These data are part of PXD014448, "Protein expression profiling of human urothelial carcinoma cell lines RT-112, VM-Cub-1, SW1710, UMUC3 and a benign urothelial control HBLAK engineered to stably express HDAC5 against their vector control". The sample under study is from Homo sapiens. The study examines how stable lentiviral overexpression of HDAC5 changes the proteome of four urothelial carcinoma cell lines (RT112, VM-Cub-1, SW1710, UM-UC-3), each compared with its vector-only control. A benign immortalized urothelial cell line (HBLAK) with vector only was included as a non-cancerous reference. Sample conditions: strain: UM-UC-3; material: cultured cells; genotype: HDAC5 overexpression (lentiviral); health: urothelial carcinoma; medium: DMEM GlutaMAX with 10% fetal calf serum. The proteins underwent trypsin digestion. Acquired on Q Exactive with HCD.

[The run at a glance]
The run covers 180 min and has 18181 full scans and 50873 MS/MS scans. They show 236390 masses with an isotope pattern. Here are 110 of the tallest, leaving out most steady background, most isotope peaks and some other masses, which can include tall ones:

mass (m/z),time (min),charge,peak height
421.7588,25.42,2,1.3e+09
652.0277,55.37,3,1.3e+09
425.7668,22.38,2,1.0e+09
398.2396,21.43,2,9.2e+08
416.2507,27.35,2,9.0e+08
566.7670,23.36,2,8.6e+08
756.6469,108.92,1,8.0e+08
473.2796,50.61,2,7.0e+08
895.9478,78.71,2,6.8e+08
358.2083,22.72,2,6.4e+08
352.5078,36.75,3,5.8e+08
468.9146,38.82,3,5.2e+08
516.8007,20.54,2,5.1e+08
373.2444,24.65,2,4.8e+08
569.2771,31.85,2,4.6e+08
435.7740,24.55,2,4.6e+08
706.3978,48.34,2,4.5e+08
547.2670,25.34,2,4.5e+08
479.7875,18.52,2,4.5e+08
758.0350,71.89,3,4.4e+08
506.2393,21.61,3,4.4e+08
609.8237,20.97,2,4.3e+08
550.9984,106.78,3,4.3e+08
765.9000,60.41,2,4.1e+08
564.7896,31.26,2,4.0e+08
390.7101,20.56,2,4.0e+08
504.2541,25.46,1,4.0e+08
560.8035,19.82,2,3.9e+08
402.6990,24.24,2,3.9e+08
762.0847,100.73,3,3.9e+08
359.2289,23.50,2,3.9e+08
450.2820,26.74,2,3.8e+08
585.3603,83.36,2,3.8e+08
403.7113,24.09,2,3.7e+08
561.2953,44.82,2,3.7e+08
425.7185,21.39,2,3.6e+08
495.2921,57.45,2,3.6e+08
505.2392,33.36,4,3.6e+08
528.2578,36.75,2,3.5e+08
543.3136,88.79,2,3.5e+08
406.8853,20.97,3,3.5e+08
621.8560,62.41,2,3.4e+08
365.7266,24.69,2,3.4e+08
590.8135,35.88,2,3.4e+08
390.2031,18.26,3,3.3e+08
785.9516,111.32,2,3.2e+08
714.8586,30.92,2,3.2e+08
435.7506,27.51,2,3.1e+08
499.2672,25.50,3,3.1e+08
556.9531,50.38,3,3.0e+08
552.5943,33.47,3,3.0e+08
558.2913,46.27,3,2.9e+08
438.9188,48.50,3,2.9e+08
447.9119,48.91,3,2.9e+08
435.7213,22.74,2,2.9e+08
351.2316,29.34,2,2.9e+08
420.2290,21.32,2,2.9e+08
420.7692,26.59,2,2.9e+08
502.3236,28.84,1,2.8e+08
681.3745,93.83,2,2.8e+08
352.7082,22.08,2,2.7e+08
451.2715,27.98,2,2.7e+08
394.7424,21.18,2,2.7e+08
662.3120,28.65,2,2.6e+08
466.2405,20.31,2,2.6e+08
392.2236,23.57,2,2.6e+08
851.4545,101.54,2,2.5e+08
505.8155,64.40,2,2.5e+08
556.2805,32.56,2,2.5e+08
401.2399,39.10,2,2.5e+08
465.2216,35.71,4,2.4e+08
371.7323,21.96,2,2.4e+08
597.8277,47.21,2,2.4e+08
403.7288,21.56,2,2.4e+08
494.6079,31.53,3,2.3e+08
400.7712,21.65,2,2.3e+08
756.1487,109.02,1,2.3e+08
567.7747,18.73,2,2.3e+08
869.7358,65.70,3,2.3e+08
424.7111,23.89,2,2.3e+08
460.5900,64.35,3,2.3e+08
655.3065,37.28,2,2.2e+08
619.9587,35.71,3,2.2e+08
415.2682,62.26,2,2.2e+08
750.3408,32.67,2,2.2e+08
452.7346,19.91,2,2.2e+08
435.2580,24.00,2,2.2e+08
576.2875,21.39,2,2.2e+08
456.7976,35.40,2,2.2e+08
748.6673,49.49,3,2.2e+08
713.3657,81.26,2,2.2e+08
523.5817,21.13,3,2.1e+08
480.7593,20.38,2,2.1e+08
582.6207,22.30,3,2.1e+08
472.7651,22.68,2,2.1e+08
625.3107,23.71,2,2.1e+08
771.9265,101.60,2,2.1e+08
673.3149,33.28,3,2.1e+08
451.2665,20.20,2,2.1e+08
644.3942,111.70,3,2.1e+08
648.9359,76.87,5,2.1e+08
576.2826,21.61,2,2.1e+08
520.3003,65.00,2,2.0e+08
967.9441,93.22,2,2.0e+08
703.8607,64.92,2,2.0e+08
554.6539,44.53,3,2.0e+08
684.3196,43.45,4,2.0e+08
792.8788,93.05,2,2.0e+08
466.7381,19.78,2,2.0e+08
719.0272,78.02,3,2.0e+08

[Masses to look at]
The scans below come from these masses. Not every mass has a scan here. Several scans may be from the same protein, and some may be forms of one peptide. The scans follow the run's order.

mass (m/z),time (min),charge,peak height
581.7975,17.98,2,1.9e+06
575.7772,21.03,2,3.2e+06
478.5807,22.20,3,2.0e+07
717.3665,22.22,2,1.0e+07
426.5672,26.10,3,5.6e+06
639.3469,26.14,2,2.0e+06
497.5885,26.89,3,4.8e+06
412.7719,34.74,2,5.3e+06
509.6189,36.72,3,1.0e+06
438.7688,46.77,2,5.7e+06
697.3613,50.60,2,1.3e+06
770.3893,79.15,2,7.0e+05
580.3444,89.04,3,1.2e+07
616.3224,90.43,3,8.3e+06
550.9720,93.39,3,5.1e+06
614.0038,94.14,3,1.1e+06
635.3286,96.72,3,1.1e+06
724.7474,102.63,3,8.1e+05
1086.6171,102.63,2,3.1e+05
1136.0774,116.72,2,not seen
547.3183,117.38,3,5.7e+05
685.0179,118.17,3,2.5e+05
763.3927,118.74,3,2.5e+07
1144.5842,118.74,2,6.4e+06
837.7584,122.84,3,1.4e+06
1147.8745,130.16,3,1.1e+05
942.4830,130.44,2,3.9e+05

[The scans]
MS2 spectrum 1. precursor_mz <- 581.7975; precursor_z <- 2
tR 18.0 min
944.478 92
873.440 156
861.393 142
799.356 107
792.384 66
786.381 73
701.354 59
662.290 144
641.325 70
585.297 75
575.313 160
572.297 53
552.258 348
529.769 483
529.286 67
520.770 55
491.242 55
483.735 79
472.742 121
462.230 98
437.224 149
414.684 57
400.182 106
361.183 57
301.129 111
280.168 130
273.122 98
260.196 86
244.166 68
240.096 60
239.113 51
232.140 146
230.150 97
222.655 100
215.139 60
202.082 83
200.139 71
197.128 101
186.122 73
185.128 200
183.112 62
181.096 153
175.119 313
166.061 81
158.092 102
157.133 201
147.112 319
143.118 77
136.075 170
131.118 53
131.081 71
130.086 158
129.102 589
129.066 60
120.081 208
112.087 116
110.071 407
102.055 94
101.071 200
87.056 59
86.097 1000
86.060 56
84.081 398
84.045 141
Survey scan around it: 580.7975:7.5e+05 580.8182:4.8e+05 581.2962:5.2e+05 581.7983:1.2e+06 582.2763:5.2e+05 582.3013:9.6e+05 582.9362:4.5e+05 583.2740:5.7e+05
What it could be:
* IASQM[+57.0215]ITEGR | 0.45
* [+57.0215]-IASQMITEGR | 0.15
The peaks do not settle the modification site.
From: COP9 signalosome complex subunit 4 (COPS4, Q9BT78), if the peptide is right
Ion assignments (first sequence):
- immonium E-H2O, 84.05
- immonium L/I, 86.10
- immonium Q, 101.07
- immonium E, 102.06
- immonium R-NH3, 112.09
- a2, 157.13
- y1-NH3, 158.09
- y1, 175.12
- b2, 185.13
- y2, 232.14
- a3, 244.17
- y3, 361.18
- y4, 462.23
- y5, 575.31

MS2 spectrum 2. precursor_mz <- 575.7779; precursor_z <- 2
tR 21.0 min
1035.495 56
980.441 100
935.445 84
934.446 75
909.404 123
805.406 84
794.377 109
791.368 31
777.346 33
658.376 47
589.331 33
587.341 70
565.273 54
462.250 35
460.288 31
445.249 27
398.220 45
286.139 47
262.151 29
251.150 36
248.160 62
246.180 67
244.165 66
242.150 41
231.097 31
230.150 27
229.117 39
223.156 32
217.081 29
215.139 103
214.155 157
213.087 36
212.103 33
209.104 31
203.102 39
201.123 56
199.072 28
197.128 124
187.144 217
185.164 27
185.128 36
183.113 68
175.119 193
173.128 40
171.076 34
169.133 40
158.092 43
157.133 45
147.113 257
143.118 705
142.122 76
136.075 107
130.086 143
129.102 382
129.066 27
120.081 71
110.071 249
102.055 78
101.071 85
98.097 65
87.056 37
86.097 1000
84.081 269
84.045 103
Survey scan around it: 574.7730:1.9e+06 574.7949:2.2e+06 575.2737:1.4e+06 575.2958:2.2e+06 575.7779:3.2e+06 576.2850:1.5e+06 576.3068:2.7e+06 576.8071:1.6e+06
What it could be:
* [+57.0215]-IADGYEQAAR | 0.75
From: T-complex protein 1 subunit epsilon (CCT5, P48643), if the peptide is right
Ion assignments:
- immonium E-H2O, 84.05
- immonium L/I, 86.10
- immonium Q, 101.07
- immonium E, 102.06
- immonium Y, 136.08
- a1, 143.12
- y1-NH3, 158.09
- y1, 175.12
- a2, 214.16
- b2, 242.15
- y4, 445.25
- y7-NH3, 777.35
- y7, 794.38
- y8, 909.40
- y9, 980.44

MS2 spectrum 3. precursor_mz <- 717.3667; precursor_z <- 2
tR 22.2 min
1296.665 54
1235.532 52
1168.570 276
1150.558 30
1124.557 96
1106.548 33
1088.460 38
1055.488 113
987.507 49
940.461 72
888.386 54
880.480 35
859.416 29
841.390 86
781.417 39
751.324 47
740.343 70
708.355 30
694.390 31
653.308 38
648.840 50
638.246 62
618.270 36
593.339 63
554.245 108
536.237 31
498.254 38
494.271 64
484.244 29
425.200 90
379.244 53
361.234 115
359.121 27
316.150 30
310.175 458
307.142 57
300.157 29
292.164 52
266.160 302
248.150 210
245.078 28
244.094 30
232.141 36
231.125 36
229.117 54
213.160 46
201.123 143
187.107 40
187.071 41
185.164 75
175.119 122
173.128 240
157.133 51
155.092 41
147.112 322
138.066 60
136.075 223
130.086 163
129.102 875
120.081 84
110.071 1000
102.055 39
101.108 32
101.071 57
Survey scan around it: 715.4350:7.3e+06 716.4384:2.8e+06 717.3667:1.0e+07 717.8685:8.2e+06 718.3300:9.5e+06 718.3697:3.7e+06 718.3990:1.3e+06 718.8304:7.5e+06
What it could be:
* HKLDVTSVEDYK | 0.99
From: T-complex protein 1 subunit epsilon (CCT5, P48643)
Ion assignments:
- immonium K, 101.11
- immonium E, 102.06
- immonium H, 110.07
- y1-H2O, 129.10
- y1-NH3, 130.09
- immonium Y, 136.08
- y1, 147.11
- int VT-CO, 173.13
- int SV, 187.11
- int VT, 201.12
- int LD, 229.12
- int ED, 245.08
- b2-H2O, 248.15
- b2, 266.16
- y2-H2O, 292.16
- y2, 310.18
- int DVT, 316.15
- b3-H2O, 361.23
- b3, 379.24
- y3, 425.20
- b4, 494.27
- y4-H2O, 536.24
- y4, 554.25
- b5, 593.34
- y11++, 648.84
- y5, 653.31
- b6, 694.39
- prec-H2O++, 708.36
- y6, 740.34
- b7, 781.42
- y7, 841.39
- b8, 880.48
- y8, 940.46
- y9, 1055.49
- b10-H2O, 1106.55
- b10, 1124.56
- y10-H2O, 1150.56
- y10, 1168.57
- y11, 1296.67

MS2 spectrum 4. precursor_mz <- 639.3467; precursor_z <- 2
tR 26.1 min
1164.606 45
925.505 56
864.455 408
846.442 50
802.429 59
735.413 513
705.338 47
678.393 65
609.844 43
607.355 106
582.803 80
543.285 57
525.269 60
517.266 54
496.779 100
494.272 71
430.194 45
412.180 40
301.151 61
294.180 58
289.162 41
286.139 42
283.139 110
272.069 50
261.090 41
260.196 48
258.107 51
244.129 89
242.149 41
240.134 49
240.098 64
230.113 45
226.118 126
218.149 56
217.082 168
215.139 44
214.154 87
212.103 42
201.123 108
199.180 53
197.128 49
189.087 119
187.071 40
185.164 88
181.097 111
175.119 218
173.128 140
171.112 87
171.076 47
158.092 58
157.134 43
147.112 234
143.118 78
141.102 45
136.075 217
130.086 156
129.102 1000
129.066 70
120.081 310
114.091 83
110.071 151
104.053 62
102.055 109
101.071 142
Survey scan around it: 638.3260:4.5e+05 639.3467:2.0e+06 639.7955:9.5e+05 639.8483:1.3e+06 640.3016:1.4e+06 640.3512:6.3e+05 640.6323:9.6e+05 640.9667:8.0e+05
What it could be:
* IGDKEGALTAFR | 0.99
From: 26S proteasome non-ATPase regulatory subunit 6 (PSMD6, Q15008)
Ion assignments:
- immonium E, 102.06
- immonium F, 120.08
- a2, 143.12
- y1-NH3, 158.09
- b2, 171.11
- y1, 175.12
- int EGA-H2O, 240.10
- int GAL, 242.15
- int EGA, 258.11
- b3, 286.14
- int GDK, 301.15
- int GDKE, 430.19
- y4, 494.27
- y9++, 496.78
- b5-H2O, 525.27
- y11++, 582.80
- y5, 607.36
- y6, 678.39
- y7, 735.41
- y8-H2O, 846.44
- y8, 864.46
- y11, 1164.61

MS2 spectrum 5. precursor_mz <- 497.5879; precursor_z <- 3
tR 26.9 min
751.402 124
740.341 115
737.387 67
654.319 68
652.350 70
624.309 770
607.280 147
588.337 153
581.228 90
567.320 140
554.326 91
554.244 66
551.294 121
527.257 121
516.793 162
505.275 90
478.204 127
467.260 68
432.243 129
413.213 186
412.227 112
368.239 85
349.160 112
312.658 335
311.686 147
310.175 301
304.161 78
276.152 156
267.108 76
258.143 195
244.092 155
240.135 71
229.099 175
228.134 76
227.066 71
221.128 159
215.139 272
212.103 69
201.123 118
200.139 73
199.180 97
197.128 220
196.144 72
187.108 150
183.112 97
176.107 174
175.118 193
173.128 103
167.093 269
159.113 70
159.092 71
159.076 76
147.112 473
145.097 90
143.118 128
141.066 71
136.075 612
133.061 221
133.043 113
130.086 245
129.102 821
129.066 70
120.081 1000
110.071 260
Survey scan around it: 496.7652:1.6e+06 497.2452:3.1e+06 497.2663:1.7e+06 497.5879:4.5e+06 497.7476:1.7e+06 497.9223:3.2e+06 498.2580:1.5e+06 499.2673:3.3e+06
What it could be:
* [+57.0215]-HKLDVTSVEDYK | 0.30
From: T-complex protein 1 subunit epsilon (CCT5, P48643), if the peptide is right
Ion assignments:
- immonium H, 110.07
- y1-H2O, 129.10
- y1-NH3, 130.09
- immonium Y, 136.08
- y1, 147.11
- a1, 167.09
- b4++, 276.15
- y2, 310.18
- b4, 551.29
- y4, 554.24
- y6, 740.34
- b6, 751.40

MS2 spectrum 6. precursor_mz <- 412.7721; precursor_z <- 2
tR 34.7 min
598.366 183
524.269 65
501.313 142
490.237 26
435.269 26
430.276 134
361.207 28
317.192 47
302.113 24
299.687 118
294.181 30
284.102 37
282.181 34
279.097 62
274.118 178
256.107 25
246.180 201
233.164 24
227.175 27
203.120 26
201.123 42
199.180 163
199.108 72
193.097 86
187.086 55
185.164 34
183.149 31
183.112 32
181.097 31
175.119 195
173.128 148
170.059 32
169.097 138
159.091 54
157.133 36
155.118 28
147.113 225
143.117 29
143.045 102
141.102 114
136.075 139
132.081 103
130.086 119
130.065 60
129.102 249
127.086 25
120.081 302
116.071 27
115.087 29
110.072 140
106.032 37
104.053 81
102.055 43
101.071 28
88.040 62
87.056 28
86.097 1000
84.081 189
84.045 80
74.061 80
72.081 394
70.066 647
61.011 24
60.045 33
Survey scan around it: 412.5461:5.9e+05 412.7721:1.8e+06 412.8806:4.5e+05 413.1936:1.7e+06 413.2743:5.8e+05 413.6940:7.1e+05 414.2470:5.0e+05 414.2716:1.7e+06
What it could be:
* LLPALAAR | 0.99
From: Dynein axonemal assembly factor 5 (DNAAF5, Q86Y56) (or a close relative)
Ion assignments:
- immonium P, 70.07
- immonium L/I, 86.10
- y1, 175.12
- a2, 199.18
- b2, 227.18
- int LPA, 282.18
- y6++, 299.69
- y3, 317.19
- y4, 430.28
- y5, 501.31
- y6, 598.37

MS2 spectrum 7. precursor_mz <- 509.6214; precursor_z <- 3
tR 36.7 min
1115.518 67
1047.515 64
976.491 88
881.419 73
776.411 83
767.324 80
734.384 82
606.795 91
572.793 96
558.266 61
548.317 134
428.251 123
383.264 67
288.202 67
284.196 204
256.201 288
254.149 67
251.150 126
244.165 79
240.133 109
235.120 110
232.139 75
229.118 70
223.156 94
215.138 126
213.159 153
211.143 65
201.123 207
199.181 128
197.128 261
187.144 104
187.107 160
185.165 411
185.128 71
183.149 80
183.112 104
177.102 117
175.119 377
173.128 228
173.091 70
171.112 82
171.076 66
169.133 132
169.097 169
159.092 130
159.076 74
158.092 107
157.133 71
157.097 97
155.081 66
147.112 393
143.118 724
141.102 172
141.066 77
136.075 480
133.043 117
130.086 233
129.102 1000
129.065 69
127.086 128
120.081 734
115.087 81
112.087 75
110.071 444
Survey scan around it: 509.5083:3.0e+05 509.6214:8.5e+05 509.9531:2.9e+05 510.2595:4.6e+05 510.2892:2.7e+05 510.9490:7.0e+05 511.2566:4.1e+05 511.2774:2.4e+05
What it could be:
* [+57.0215]-LLVPAAEGEDSLKK | 0.70
From: KH domain-containing RNA-binding protein QKI (QKI, Q96PU8), if the peptide is right
Ion assignments:
- y1-H2O, 129.10
- y1-NH3, 130.09
- a1, 143.12
- y1, 147.11
- b1, 171.11
- int PAA, 240.13
- a2, 256.20
- b2, 284.20
- b3, 383.26
- y11++, 572.79
- y7, 776.41
- y9, 976.49

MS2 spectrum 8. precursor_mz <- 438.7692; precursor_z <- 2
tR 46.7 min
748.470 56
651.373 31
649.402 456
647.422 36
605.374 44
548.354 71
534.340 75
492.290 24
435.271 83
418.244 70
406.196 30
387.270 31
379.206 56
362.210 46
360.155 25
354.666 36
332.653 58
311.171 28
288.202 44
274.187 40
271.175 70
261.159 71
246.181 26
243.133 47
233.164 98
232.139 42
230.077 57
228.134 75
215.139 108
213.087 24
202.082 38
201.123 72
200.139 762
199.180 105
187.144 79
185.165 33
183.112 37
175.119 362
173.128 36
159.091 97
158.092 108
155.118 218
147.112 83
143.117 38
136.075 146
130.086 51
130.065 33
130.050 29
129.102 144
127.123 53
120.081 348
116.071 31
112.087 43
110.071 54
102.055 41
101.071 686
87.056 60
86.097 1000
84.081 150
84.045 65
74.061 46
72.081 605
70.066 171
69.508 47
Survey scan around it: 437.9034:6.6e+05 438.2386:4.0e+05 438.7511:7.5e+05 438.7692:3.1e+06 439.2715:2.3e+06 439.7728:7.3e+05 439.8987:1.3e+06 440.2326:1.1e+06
What it could be:
* [+57.0215]-AVTIFIR | 0.85
From: T-complex protein 1 subunit epsilon (CCT5, P48643) (or a close relative)
Ion assignments:
- immonium V, 72.08
- immonium T, 74.06
- immonium L/I, 86.10
- a1, 101.07
- immonium R-NH3, 112.09
- immonium F, 120.08
- y1-NH3, 158.09
- int VT-CO, 173.13
- y1, 175.12
- int VT-H2O, 183.11
- int TI-CO, 187.14
- a2, 200.14
- int VT, 201.12
- int TI, 215.14
- b2, 228.13
- int IF-CO, 233.16
- int IF, 261.16
- y2-NH3, 271.18
- y2, 288.20
- b3-H2O, 311.17
- int TIF, 362.21
- y3-NH3, 418.24
- y3, 435.27
- y4, 548.35
- y5, 649.40
- y6, 748.47

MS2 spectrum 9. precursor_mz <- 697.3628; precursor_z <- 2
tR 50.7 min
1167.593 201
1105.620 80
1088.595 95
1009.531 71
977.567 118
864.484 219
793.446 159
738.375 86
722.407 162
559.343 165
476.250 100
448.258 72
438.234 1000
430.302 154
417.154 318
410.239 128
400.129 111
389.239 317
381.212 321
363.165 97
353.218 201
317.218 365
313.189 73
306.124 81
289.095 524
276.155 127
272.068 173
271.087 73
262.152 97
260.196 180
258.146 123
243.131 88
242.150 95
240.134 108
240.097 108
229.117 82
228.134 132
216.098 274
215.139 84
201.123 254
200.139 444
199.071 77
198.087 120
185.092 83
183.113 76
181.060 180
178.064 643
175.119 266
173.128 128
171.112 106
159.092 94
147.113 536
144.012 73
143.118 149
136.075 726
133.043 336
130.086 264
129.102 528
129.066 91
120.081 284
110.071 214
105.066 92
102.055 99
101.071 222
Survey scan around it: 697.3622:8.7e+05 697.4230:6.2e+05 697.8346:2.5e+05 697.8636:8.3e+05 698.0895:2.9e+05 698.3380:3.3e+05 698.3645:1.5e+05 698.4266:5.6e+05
What it could be:
* C[+57.0215]QQLAAYGILEK | 0.99
From: COP9 signalosome complex subunit 4 (COPS4, Q9BT78)
Ion assignments:
- immonium Q, 101.07
- immonium E, 102.06
- y1-H2O, 129.10
- y1-NH3, 130.09
- a1, 133.04
- immonium Y, 136.08
- y1, 147.11
- y2-H2O, 258.15
- b2-H2O, 271.09
- b2-NH3, 272.07
- y2, 276.16
- b2, 289.10
- int QLA, 313.19
- int AAYG, 363.17
- y3, 389.24
- b3-NH3, 400.13
- b3, 417.15
- y5, 559.34
- y6, 722.41
- y7, 793.45
- y8, 864.48
- y9, 977.57
- y10-NH3, 1088.60
- y10, 1105.62

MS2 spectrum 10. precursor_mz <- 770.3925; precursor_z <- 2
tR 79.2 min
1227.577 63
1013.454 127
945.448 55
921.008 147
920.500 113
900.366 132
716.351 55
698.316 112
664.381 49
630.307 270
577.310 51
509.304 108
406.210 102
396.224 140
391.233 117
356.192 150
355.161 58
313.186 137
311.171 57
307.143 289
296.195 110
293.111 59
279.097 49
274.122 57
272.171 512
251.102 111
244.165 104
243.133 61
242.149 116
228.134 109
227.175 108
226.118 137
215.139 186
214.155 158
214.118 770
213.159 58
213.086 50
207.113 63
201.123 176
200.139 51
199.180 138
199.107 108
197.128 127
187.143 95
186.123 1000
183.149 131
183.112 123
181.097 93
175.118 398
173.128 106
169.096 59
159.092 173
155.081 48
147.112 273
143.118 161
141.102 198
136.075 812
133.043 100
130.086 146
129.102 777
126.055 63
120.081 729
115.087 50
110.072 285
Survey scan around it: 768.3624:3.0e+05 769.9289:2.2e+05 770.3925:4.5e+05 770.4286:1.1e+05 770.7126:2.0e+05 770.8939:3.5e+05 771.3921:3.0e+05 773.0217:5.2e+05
What it could be:
* [+57.0215]-GVVTLLSDYEVC[+57.0215]K | 0.70
From: mRNA turnover protein 4 homolog (MRTO4, Q9UKD2), if the peptide is right
Ion assignments:
- y1-H2O, 129.10
- y1-NH3, 130.09
- immonium C(cam), 133.04
- immonium Y, 136.08
- y1, 147.11
- a2, 186.12
- b2, 214.12
- y2, 307.14
- b3, 313.19
- b4-H2O, 396.22
- y3, 406.21
- b5-H2O, 509.30
- y5, 698.32
- y7, 900.37
- y8, 1013.45
- y10, 1227.58

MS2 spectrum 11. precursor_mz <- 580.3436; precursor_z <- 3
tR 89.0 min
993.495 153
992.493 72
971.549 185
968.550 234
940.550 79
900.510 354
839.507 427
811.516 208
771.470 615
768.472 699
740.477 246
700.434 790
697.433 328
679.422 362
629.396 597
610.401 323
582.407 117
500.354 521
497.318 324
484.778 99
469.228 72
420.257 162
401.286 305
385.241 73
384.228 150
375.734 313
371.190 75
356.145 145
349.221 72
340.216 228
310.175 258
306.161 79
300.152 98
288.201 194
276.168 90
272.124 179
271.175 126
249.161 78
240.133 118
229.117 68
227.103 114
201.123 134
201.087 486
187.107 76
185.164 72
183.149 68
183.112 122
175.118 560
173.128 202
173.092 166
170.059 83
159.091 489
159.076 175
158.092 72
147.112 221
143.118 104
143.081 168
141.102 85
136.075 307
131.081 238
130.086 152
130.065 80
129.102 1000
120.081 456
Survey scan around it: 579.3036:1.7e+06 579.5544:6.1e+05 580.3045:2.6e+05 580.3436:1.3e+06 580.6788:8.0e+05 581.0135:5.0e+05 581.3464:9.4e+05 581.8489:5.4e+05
What it could be:
* RQVLLSAAEAAEVILR | 0.99
From: T-complex protein 1 subunit beta (CCT2, P78371)
Ion assignments:
- int SA-CO, 131.08
- int AA, 143.08
- y1-NH3, 158.09
- int SA, 159.08
- int AE-CO, 173.09
- int LS-CO, 173.13
- y1, 175.12
- int LS-H2O, 183.11
- int AE, 201.09
- int LS, 201.12
- int EV, 229.12
- b4++, 249.16
- y2-NH3, 271.18
- int AAE, 272.12
- y2, 288.20
- int AEV, 300.15
- b6-H2O++, 340.22
- b6++, 349.22
- int AAEV, 371.19
- b7-H2O++, 375.73
- int LLSA, 385.24
- y3, 401.29
- b8++, 420.26
- b9++, 484.78
- b4, 497.32
- y4, 500.35
- a5, 582.41
- b5, 610.40
- y5, 629.40
- b6-H2O, 679.42
- b6, 697.43
- y6, 700.43
- a7, 740.48
- b7, 768.47
- y7, 771.47
- a8, 811.52
- b8, 839.51
- y8, 900.51
- a9, 940.55
- b9, 968.55
- y9, 971.55

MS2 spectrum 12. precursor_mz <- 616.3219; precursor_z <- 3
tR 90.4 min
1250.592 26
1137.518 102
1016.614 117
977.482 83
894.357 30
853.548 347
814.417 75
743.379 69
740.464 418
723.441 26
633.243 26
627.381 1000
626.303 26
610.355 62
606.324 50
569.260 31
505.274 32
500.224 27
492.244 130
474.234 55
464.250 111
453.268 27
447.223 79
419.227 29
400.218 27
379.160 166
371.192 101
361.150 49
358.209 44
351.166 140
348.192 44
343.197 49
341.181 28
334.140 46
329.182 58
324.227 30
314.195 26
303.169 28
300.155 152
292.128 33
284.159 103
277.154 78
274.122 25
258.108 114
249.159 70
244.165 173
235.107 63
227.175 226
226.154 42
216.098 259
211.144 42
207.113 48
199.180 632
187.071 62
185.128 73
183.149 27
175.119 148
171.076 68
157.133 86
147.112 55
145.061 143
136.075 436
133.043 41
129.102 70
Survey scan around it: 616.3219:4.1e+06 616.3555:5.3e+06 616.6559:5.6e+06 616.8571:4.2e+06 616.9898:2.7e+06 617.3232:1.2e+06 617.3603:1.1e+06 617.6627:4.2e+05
What it could be:
* LILADALC[+57.0215]YAHTFNPK | 0.99
From: Cytosol aminopeptidase (LAP3, P28838)
Ion assignments:
- y1-H2O, 129.10
- immonium C(cam), 133.04
- immonium Y, 136.08
- y1, 147.11
- a2, 199.18
- y2-H2O, 226.15
- b2, 227.18
- y2, 244.17
- int ADA, 258.11
- int LAD, 300.16
- y3-NH3, 341.18
- y3, 358.21
- int LADA, 371.19
- int HTFN, 500.22
- y4, 505.27
- y9++, 569.26
- y5, 606.32
- y6, 743.38
- y7, 814.42
- y8, 977.48
- y9, 1137.52
- y10, 1250.59

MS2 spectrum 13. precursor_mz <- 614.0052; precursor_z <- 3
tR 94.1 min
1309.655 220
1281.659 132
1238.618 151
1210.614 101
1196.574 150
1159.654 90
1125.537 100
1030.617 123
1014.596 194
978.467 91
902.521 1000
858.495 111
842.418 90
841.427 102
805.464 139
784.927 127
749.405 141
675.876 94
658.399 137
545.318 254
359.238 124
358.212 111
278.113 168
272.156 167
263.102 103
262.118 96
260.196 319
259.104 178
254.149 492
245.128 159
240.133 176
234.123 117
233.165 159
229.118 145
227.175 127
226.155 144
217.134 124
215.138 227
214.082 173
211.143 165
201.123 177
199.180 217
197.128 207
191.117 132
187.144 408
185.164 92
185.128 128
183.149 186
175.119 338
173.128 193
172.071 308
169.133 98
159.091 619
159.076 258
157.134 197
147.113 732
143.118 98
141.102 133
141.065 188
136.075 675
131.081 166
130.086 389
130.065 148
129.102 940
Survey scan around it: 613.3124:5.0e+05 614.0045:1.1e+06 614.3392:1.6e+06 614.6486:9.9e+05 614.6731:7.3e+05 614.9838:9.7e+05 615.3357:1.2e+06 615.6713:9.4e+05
What it could be:
* GTLAFDEYGRPFLIIK | 0.90
From: T-complex protein 1 subunit epsilon (CCT5, P48643)
Ion assignments:
- y1-H2O, 129.10
- y1-NH3, 130.09
- a2, 131.08
- immonium Y, 136.08
- b2-H2O, 141.07
- y1, 147.11
- b2, 159.08
- y3++, 187.14
- b3-H2O, 254.15
- y2, 260.20
- int PFL, 358.21
- y11++, 675.88
- y12++, 749.41
- y13++, 784.93

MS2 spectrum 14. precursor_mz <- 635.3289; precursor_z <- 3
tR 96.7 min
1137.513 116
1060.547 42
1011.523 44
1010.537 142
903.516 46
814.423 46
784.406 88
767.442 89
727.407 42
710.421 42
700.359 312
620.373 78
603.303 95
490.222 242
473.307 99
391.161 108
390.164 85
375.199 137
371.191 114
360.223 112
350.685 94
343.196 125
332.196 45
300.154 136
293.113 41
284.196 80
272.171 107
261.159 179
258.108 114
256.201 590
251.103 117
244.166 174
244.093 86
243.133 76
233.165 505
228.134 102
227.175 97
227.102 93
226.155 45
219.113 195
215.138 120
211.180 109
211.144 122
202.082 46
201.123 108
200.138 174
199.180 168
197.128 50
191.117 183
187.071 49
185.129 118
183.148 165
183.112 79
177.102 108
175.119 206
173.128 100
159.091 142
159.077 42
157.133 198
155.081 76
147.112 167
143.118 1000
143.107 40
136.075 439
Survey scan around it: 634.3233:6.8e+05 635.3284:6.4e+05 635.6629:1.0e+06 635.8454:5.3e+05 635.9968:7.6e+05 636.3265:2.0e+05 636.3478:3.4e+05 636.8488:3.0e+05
What it could be:
* [+57.0215]-LILADALC[+57.0215]YAHTFNPK | 0.35
From: Cytosol aminopeptidase (LAP3, P28838), if the peptide is right
Ion assignments:
- immonium Y, 136.08
- a1, 143.12
- y1, 147.11
- y2-H2O, 226.16
- y2, 244.17
- a2, 256.20
- int ADA, 258.11
- b2, 284.20
- int LAD, 300.15
- int LADA, 371.19
- b12++, 700.36
- y7, 814.42
- y9, 1137.51

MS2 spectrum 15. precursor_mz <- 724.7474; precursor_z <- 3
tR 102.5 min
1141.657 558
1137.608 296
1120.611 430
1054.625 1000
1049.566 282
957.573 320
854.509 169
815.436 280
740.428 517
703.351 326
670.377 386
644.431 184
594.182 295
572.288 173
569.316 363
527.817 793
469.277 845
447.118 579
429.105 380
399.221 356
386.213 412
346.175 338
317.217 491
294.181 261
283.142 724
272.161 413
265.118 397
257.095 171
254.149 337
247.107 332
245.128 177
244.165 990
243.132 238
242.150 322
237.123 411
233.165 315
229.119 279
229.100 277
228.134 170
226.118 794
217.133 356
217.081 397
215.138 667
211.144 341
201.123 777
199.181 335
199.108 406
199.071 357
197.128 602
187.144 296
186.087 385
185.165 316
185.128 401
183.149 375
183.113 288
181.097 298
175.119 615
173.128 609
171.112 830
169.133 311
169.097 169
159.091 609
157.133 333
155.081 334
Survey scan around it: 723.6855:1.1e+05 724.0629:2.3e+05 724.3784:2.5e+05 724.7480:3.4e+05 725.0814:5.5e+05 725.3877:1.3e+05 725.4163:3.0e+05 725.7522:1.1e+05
What it could be:
* YTVAPTSLVVSPGQQTLLGLK | 0.90
From: Transmembrane protein 209 (TMEM209, Q96SK2)
Ion assignments:
- a2, 237.12
- b2-H2O, 247.11
- b2, 265.12
- y3, 317.22
- b3-H2O, 346.18
- y10++, 527.82
- y6, 644.43
- b8-H2O, 815.44
- y9, 957.57
- y10, 1054.63
- y11, 1141.66

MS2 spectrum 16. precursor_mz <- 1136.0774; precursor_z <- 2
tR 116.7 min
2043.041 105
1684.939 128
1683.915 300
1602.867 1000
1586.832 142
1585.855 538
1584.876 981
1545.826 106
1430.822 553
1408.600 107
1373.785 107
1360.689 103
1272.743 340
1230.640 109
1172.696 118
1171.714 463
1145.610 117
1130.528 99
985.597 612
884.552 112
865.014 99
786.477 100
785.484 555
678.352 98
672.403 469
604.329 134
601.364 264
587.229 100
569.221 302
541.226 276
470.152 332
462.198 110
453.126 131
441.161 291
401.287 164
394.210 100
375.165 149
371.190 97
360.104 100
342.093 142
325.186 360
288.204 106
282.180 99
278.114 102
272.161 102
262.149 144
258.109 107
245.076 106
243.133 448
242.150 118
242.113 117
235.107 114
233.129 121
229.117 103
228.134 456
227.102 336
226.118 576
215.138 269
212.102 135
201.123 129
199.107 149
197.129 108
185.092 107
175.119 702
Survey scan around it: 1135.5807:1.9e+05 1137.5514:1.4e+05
What it could be: not identified

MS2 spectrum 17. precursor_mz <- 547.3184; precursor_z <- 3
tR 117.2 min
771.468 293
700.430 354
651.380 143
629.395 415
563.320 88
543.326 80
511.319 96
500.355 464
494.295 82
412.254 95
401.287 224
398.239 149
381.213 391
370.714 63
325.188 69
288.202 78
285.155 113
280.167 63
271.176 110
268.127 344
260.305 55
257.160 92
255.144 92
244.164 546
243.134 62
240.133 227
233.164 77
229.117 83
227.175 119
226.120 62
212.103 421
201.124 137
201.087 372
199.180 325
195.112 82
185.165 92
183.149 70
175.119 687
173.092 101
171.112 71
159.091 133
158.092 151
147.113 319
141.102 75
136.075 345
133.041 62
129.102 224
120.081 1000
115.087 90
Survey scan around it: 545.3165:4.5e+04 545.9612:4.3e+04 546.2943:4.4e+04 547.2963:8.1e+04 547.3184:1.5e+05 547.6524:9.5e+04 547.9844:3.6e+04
What it could be:
* [+57.0215]-QVLLSAAEAAEVILR | 0.50
From: T-complex protein 1 subunit beta (CCT2, P78371), if the peptide is right
Ion assignments:
- a1, 158.09
- int AE-CO, 173.09
- y1, 175.12
- int LL-CO, 199.18
- int AE, 201.09
- int LS, 201.12
- int LL, 227.18
- int EV, 229.12
- a2, 257.16
- b2-NH3, 268.13
- y2-NH3, 271.18
- b2, 285.16
- y2, 288.20
- b3-NH3, 381.21
- b3, 398.24
- y3, 401.29
- b4-NH3, 494.30
- y4, 500.36
- b4, 511.32
- y5, 629.40
- b6-H2O, 651.38
- y6, 700.43
- y7, 771.47

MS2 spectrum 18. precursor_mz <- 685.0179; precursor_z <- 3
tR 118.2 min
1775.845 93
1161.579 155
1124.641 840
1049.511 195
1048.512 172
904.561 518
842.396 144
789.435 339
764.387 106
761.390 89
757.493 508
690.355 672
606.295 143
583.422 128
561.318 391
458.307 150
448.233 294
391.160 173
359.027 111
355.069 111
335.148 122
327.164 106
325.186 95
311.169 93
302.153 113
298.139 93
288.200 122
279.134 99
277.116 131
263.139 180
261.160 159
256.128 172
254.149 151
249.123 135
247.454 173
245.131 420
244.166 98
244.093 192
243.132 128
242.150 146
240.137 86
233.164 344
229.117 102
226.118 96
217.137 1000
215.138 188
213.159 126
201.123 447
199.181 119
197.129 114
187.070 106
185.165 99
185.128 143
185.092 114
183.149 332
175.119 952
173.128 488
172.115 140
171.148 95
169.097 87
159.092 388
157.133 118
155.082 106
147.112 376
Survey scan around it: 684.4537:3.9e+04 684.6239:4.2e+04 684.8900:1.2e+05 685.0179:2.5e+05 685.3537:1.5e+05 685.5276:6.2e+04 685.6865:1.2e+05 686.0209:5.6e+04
What it could be:
* LFNEFIQLGSDVELIC[+57.0215]R | 0.99
From: WD repeat-containing protein 3 (WDR3, Q9UNX4)
Ion assignments:
- y1, 175.12
- a2, 233.16
- b2, 261.16
- y2, 335.15
- int FNE, 391.16
- y3, 448.23
- y4, 561.32
- y5, 690.36
- b6, 764.39
- y6, 789.44
- y9, 1048.51
- y9 iso1, 1049.51
- y10, 1161.58
- y15-NH3, 1775.85

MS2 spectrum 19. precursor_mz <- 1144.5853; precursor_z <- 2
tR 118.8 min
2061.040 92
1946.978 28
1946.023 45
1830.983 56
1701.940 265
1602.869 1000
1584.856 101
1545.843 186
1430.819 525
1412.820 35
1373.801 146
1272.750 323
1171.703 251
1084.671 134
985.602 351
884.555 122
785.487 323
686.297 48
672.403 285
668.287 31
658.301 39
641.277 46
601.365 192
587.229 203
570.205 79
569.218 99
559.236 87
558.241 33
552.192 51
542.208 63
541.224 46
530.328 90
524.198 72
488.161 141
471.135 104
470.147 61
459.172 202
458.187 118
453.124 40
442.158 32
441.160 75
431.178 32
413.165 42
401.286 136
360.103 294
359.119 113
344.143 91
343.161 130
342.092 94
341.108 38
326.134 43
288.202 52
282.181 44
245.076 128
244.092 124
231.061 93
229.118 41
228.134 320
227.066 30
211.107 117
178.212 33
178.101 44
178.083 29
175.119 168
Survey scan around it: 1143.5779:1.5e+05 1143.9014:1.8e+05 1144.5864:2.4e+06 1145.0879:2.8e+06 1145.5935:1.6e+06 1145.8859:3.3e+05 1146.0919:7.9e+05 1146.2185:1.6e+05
What it could be:
* VQDDEVGDGTTSVTVLAAELLR | 0.99
From: T-complex protein 1 subunit beta (CCT2, P78371)
Ion assignments:
- y1, 175.12
- b2-NH3, 211.11
- int DE-H2O, 227.07
- b2, 228.13
- int EV, 229.12
- int DD, 231.06
- int QD, 244.09
- int DE, 245.08
- y2, 288.20
- b3-NH3, 326.13
- int DDE-H2O, 342.09
- b3, 343.16
- int DEV, 344.14
- int QDD, 359.12
- int DDE, 360.10
- y3, 401.29
- b4-NH3, 441.16
- b4, 458.19
- int DDEV, 459.17
- int QDDE, 488.16
- y4, 530.33
- a5, 559.24
- b5-H2O, 569.22
- b5-NH3, 570.21
- b5, 587.23
- y5, 601.37
- a6, 658.30
- b6-H2O, 668.29
- y6, 672.40
- b6, 686.30
- y7, 785.49
- y8, 884.56
- y9, 985.60
- y10, 1084.67
- y11, 1171.70
- y12, 1272.75
- y13, 1373.80
- y14-H2O, 1412.82
- y14, 1430.82
- y15, 1545.84
- y16-H2O, 1584.86
- y16, 1602.87
- y17, 1701.94
- y18, 1830.98
- y20, 2061.04

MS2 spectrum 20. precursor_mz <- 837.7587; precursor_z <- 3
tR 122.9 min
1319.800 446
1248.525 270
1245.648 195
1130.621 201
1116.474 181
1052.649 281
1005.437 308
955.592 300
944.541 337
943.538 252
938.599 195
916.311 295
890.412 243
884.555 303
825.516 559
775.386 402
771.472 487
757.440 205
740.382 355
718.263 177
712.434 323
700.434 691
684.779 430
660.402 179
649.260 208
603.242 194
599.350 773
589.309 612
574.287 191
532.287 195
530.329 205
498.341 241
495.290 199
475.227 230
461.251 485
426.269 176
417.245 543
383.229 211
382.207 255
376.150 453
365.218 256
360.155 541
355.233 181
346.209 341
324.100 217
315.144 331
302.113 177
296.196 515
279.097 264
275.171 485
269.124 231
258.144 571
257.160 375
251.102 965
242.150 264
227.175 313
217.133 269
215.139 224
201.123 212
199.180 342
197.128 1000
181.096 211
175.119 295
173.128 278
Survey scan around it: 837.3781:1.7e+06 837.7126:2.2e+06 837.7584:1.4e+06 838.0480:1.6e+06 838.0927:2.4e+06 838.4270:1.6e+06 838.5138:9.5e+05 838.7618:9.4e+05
What it could be:
* YC[+57.0215]TFNDDIQGTAAVALAGLLAAQK | 0.90
From: NAD-dependent malic enzyme, mitochondrial (ME2, P23368)
Ion assignments:
- int AAV, 242.15
- y2-H2O, 257.16
- y2-NH3, 258.14
- y2, 275.17
- b2, 324.10
- y3, 346.21
- int AVAL, 355.23
- y4, 417.25
- y5, 530.33
- y7, 700.43
- y8, 771.47
- y9, 884.56
- b7, 916.31
- y10, 955.59
Further peaks fit a co-eluting peptide: DYPVVSIEDPFDQDDWGAWQK/3 at m/z 837.38, with b2 279.10, b3 376.15, y3 461.25, y4 532.29, b5 574.29, y5 589.31, y6 775.39, y7 890.41, y8 1005.44, y10 1248.53

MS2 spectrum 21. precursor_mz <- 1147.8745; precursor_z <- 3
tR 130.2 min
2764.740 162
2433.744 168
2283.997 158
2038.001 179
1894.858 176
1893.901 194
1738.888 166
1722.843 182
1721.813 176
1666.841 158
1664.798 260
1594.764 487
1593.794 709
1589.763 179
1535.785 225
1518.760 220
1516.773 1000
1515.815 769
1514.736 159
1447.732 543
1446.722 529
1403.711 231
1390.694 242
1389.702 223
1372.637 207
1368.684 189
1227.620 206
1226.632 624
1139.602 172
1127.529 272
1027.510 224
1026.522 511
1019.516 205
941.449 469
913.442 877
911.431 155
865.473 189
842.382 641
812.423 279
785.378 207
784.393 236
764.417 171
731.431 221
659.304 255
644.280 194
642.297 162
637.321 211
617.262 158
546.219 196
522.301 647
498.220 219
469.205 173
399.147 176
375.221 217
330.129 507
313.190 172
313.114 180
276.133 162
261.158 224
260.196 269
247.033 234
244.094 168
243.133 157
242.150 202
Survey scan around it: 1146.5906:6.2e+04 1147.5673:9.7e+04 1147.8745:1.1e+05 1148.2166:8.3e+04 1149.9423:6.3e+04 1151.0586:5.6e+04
What it could be:
* LC[+57.0215]RPDAEVWC[+57.0215]LFGDGAFGYSLIEFDTFVR picked at isotope +1 | 0.99
From: 2-hydroxyacyl-CoA lyase 2 (ILVBL, A1L0T0)
Ion assignments:
- int DGA, 244.09
- int GAF, 276.13
- y4, 522.30
- y5, 637.32
- b5, 642.30
- b10++, 644.28
- y6, 784.39
- b7, 842.38
- y7, 913.44
- b8, 941.45
- y8, 1026.52
- b9, 1127.53
- y9, 1139.60
- y10, 1226.63
- y11, 1389.70
- y11 iso1, 1390.69
- y12, 1446.72
- y12 iso1, 1447.73
- y13, 1593.79
- y17, 1893.90
- b20-H2O, 2284.00

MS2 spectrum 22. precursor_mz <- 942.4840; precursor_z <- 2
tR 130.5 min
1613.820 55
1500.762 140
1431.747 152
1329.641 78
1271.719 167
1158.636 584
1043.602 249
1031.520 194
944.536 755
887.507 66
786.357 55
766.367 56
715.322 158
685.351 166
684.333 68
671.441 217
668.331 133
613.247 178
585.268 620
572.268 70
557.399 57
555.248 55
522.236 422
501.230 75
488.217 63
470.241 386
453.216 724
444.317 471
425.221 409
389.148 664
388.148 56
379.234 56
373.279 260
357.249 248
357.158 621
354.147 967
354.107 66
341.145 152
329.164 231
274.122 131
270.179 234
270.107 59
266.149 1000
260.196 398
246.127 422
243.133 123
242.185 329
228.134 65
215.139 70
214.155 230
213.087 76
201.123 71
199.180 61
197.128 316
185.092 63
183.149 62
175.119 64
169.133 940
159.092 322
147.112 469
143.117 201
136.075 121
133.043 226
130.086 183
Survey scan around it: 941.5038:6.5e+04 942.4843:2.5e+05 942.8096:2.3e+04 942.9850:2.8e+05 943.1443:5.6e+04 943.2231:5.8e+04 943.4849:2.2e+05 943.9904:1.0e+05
What it could be:
* C[+39.9949]LPVC[+57.0215]IDVGTDNIALLK | 0.70
From: NAD-dependent malic enzyme, mitochondrial (ME2, P23368), if the peptide is right
Ion assignments:
- y1-NH3, 130.09
- immonium C(cam), 133.04
- y1, 147.11
- y2-H2O, 242.19
- y2, 260.20
- b3, 354.15
- int PVC[+57.0215], 357.16
- y3, 373.28
- int GTDN, 388.15
- int C[+57.0215]ID, 389.15
- a4, 425.22
- y4, 444.32
- b4, 453.22
- int LPVC[+57.0215], 470.24
- int VC[+57.0215]ID, 488.22
- y5, 557.40
- int PVC[+57.0215]ID, 585.27
- b5, 613.25
- y6, 671.44
- int PVC[+57.0215]IDV, 684.33
- y8, 887.51
- y9, 944.54
- y10, 1043.60
- y11, 1158.64
- y12, 1271.72
- y13, 1431.75

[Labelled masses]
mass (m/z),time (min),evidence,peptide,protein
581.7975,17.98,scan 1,IASQM[+57.0215]ITEGR (only a guess),"COPS4, if the peptide is right"
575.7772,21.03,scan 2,[+57.0215]-IADGYEQAAR (uncertain),"CCT5, if the peptide is right"
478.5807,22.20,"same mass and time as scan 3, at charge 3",HKLDVTSVEDYK,CCT5
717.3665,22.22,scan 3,HKLDVTSVEDYK,CCT5
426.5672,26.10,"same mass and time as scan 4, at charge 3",IGDKEGALTAFR,PSMD6
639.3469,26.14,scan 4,IGDKEGALTAFR,PSMD6
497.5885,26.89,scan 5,[+57.0215]-HKLDVTSVEDYK (only a guess),"CCT5, if the peptide is right"
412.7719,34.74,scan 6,LLPALAAR,DNAAF5 (or a close relative)
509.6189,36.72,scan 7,[+57.0215]-LLVPAAEGEDSLKK (uncertain),"QKI, if the peptide is right"
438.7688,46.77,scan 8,[+57.0215]-AVTIFIR,CCT5 (or a close relative)
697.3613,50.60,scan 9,C[+57.0215]QQLAAYGILEK,COPS4
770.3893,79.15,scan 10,[+57.0215]-GVVTLLSDYEVC[+57.0215]K (uncertain),"MRTO4, if the peptide is right"
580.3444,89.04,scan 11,RQVLLSAAEAAEVILR,CCT2
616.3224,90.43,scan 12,LILADALC[+57.0215]YAHTFNPK,LAP3
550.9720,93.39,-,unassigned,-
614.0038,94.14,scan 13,GTLAFDEYGRPFLIIK,CCT5
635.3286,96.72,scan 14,[+57.0215]-LILADALC[+57.0215]YAHTFNPK (only a guess),"LAP3, if the peptide is right"
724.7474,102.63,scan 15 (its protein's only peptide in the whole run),YTVAPTSLVVSPGQQTLLGLK,TMEM209 (rests on one peptide)
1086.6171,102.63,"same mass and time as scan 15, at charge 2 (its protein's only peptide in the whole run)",YTVAPTSLVVSPGQQTLLGLK,TMEM209 (rests on one peptide)
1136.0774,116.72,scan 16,unassigned,-
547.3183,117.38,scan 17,[+57.0215]-QVLLSAAEAAEVILR (only a guess),"CCT2, if the peptide is right"
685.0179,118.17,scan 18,LFNEFIQLGSDVELIC[+57.0215]R,WDR3
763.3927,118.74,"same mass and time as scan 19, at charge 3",VQDDEVGDGTTSVTVLAAELLR,CCT2
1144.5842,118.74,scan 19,VQDDEVGDGTTSVTVLAAELLR,CCT2
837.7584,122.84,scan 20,YC[+57.0215]TFNDDIQGTAAVALAGLLAAQK,ME2
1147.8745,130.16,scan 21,LC[+57.0215]RPDAEVWC[+57.0215]LFGDGAFGYSLIEFDTFVR picked at isotope +1,ILVBL
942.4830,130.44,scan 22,C[+39.9949]LPVC[+57.0215]IDVGTDNIALLK (uncertain),"ME2, if the peptide is right"

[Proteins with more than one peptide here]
- Scans 3, 8 and 13: 3 peptides of T-complex protein 1 subunit epsilon (CCT5, P48643). These scans cover residues 5-20, 264-275 and 382-388 of its 541 residues. 1 of the peptides could also come from a close relative. Scans 2 and 5 may belong here too.
- Scans 11 and 19: 2 peptides of T-complex protein 1 subunit beta (CCT2, P78371). These scans cover residues 90-111 and 501-516 of its 535 residues. Scan 17 may belong here too.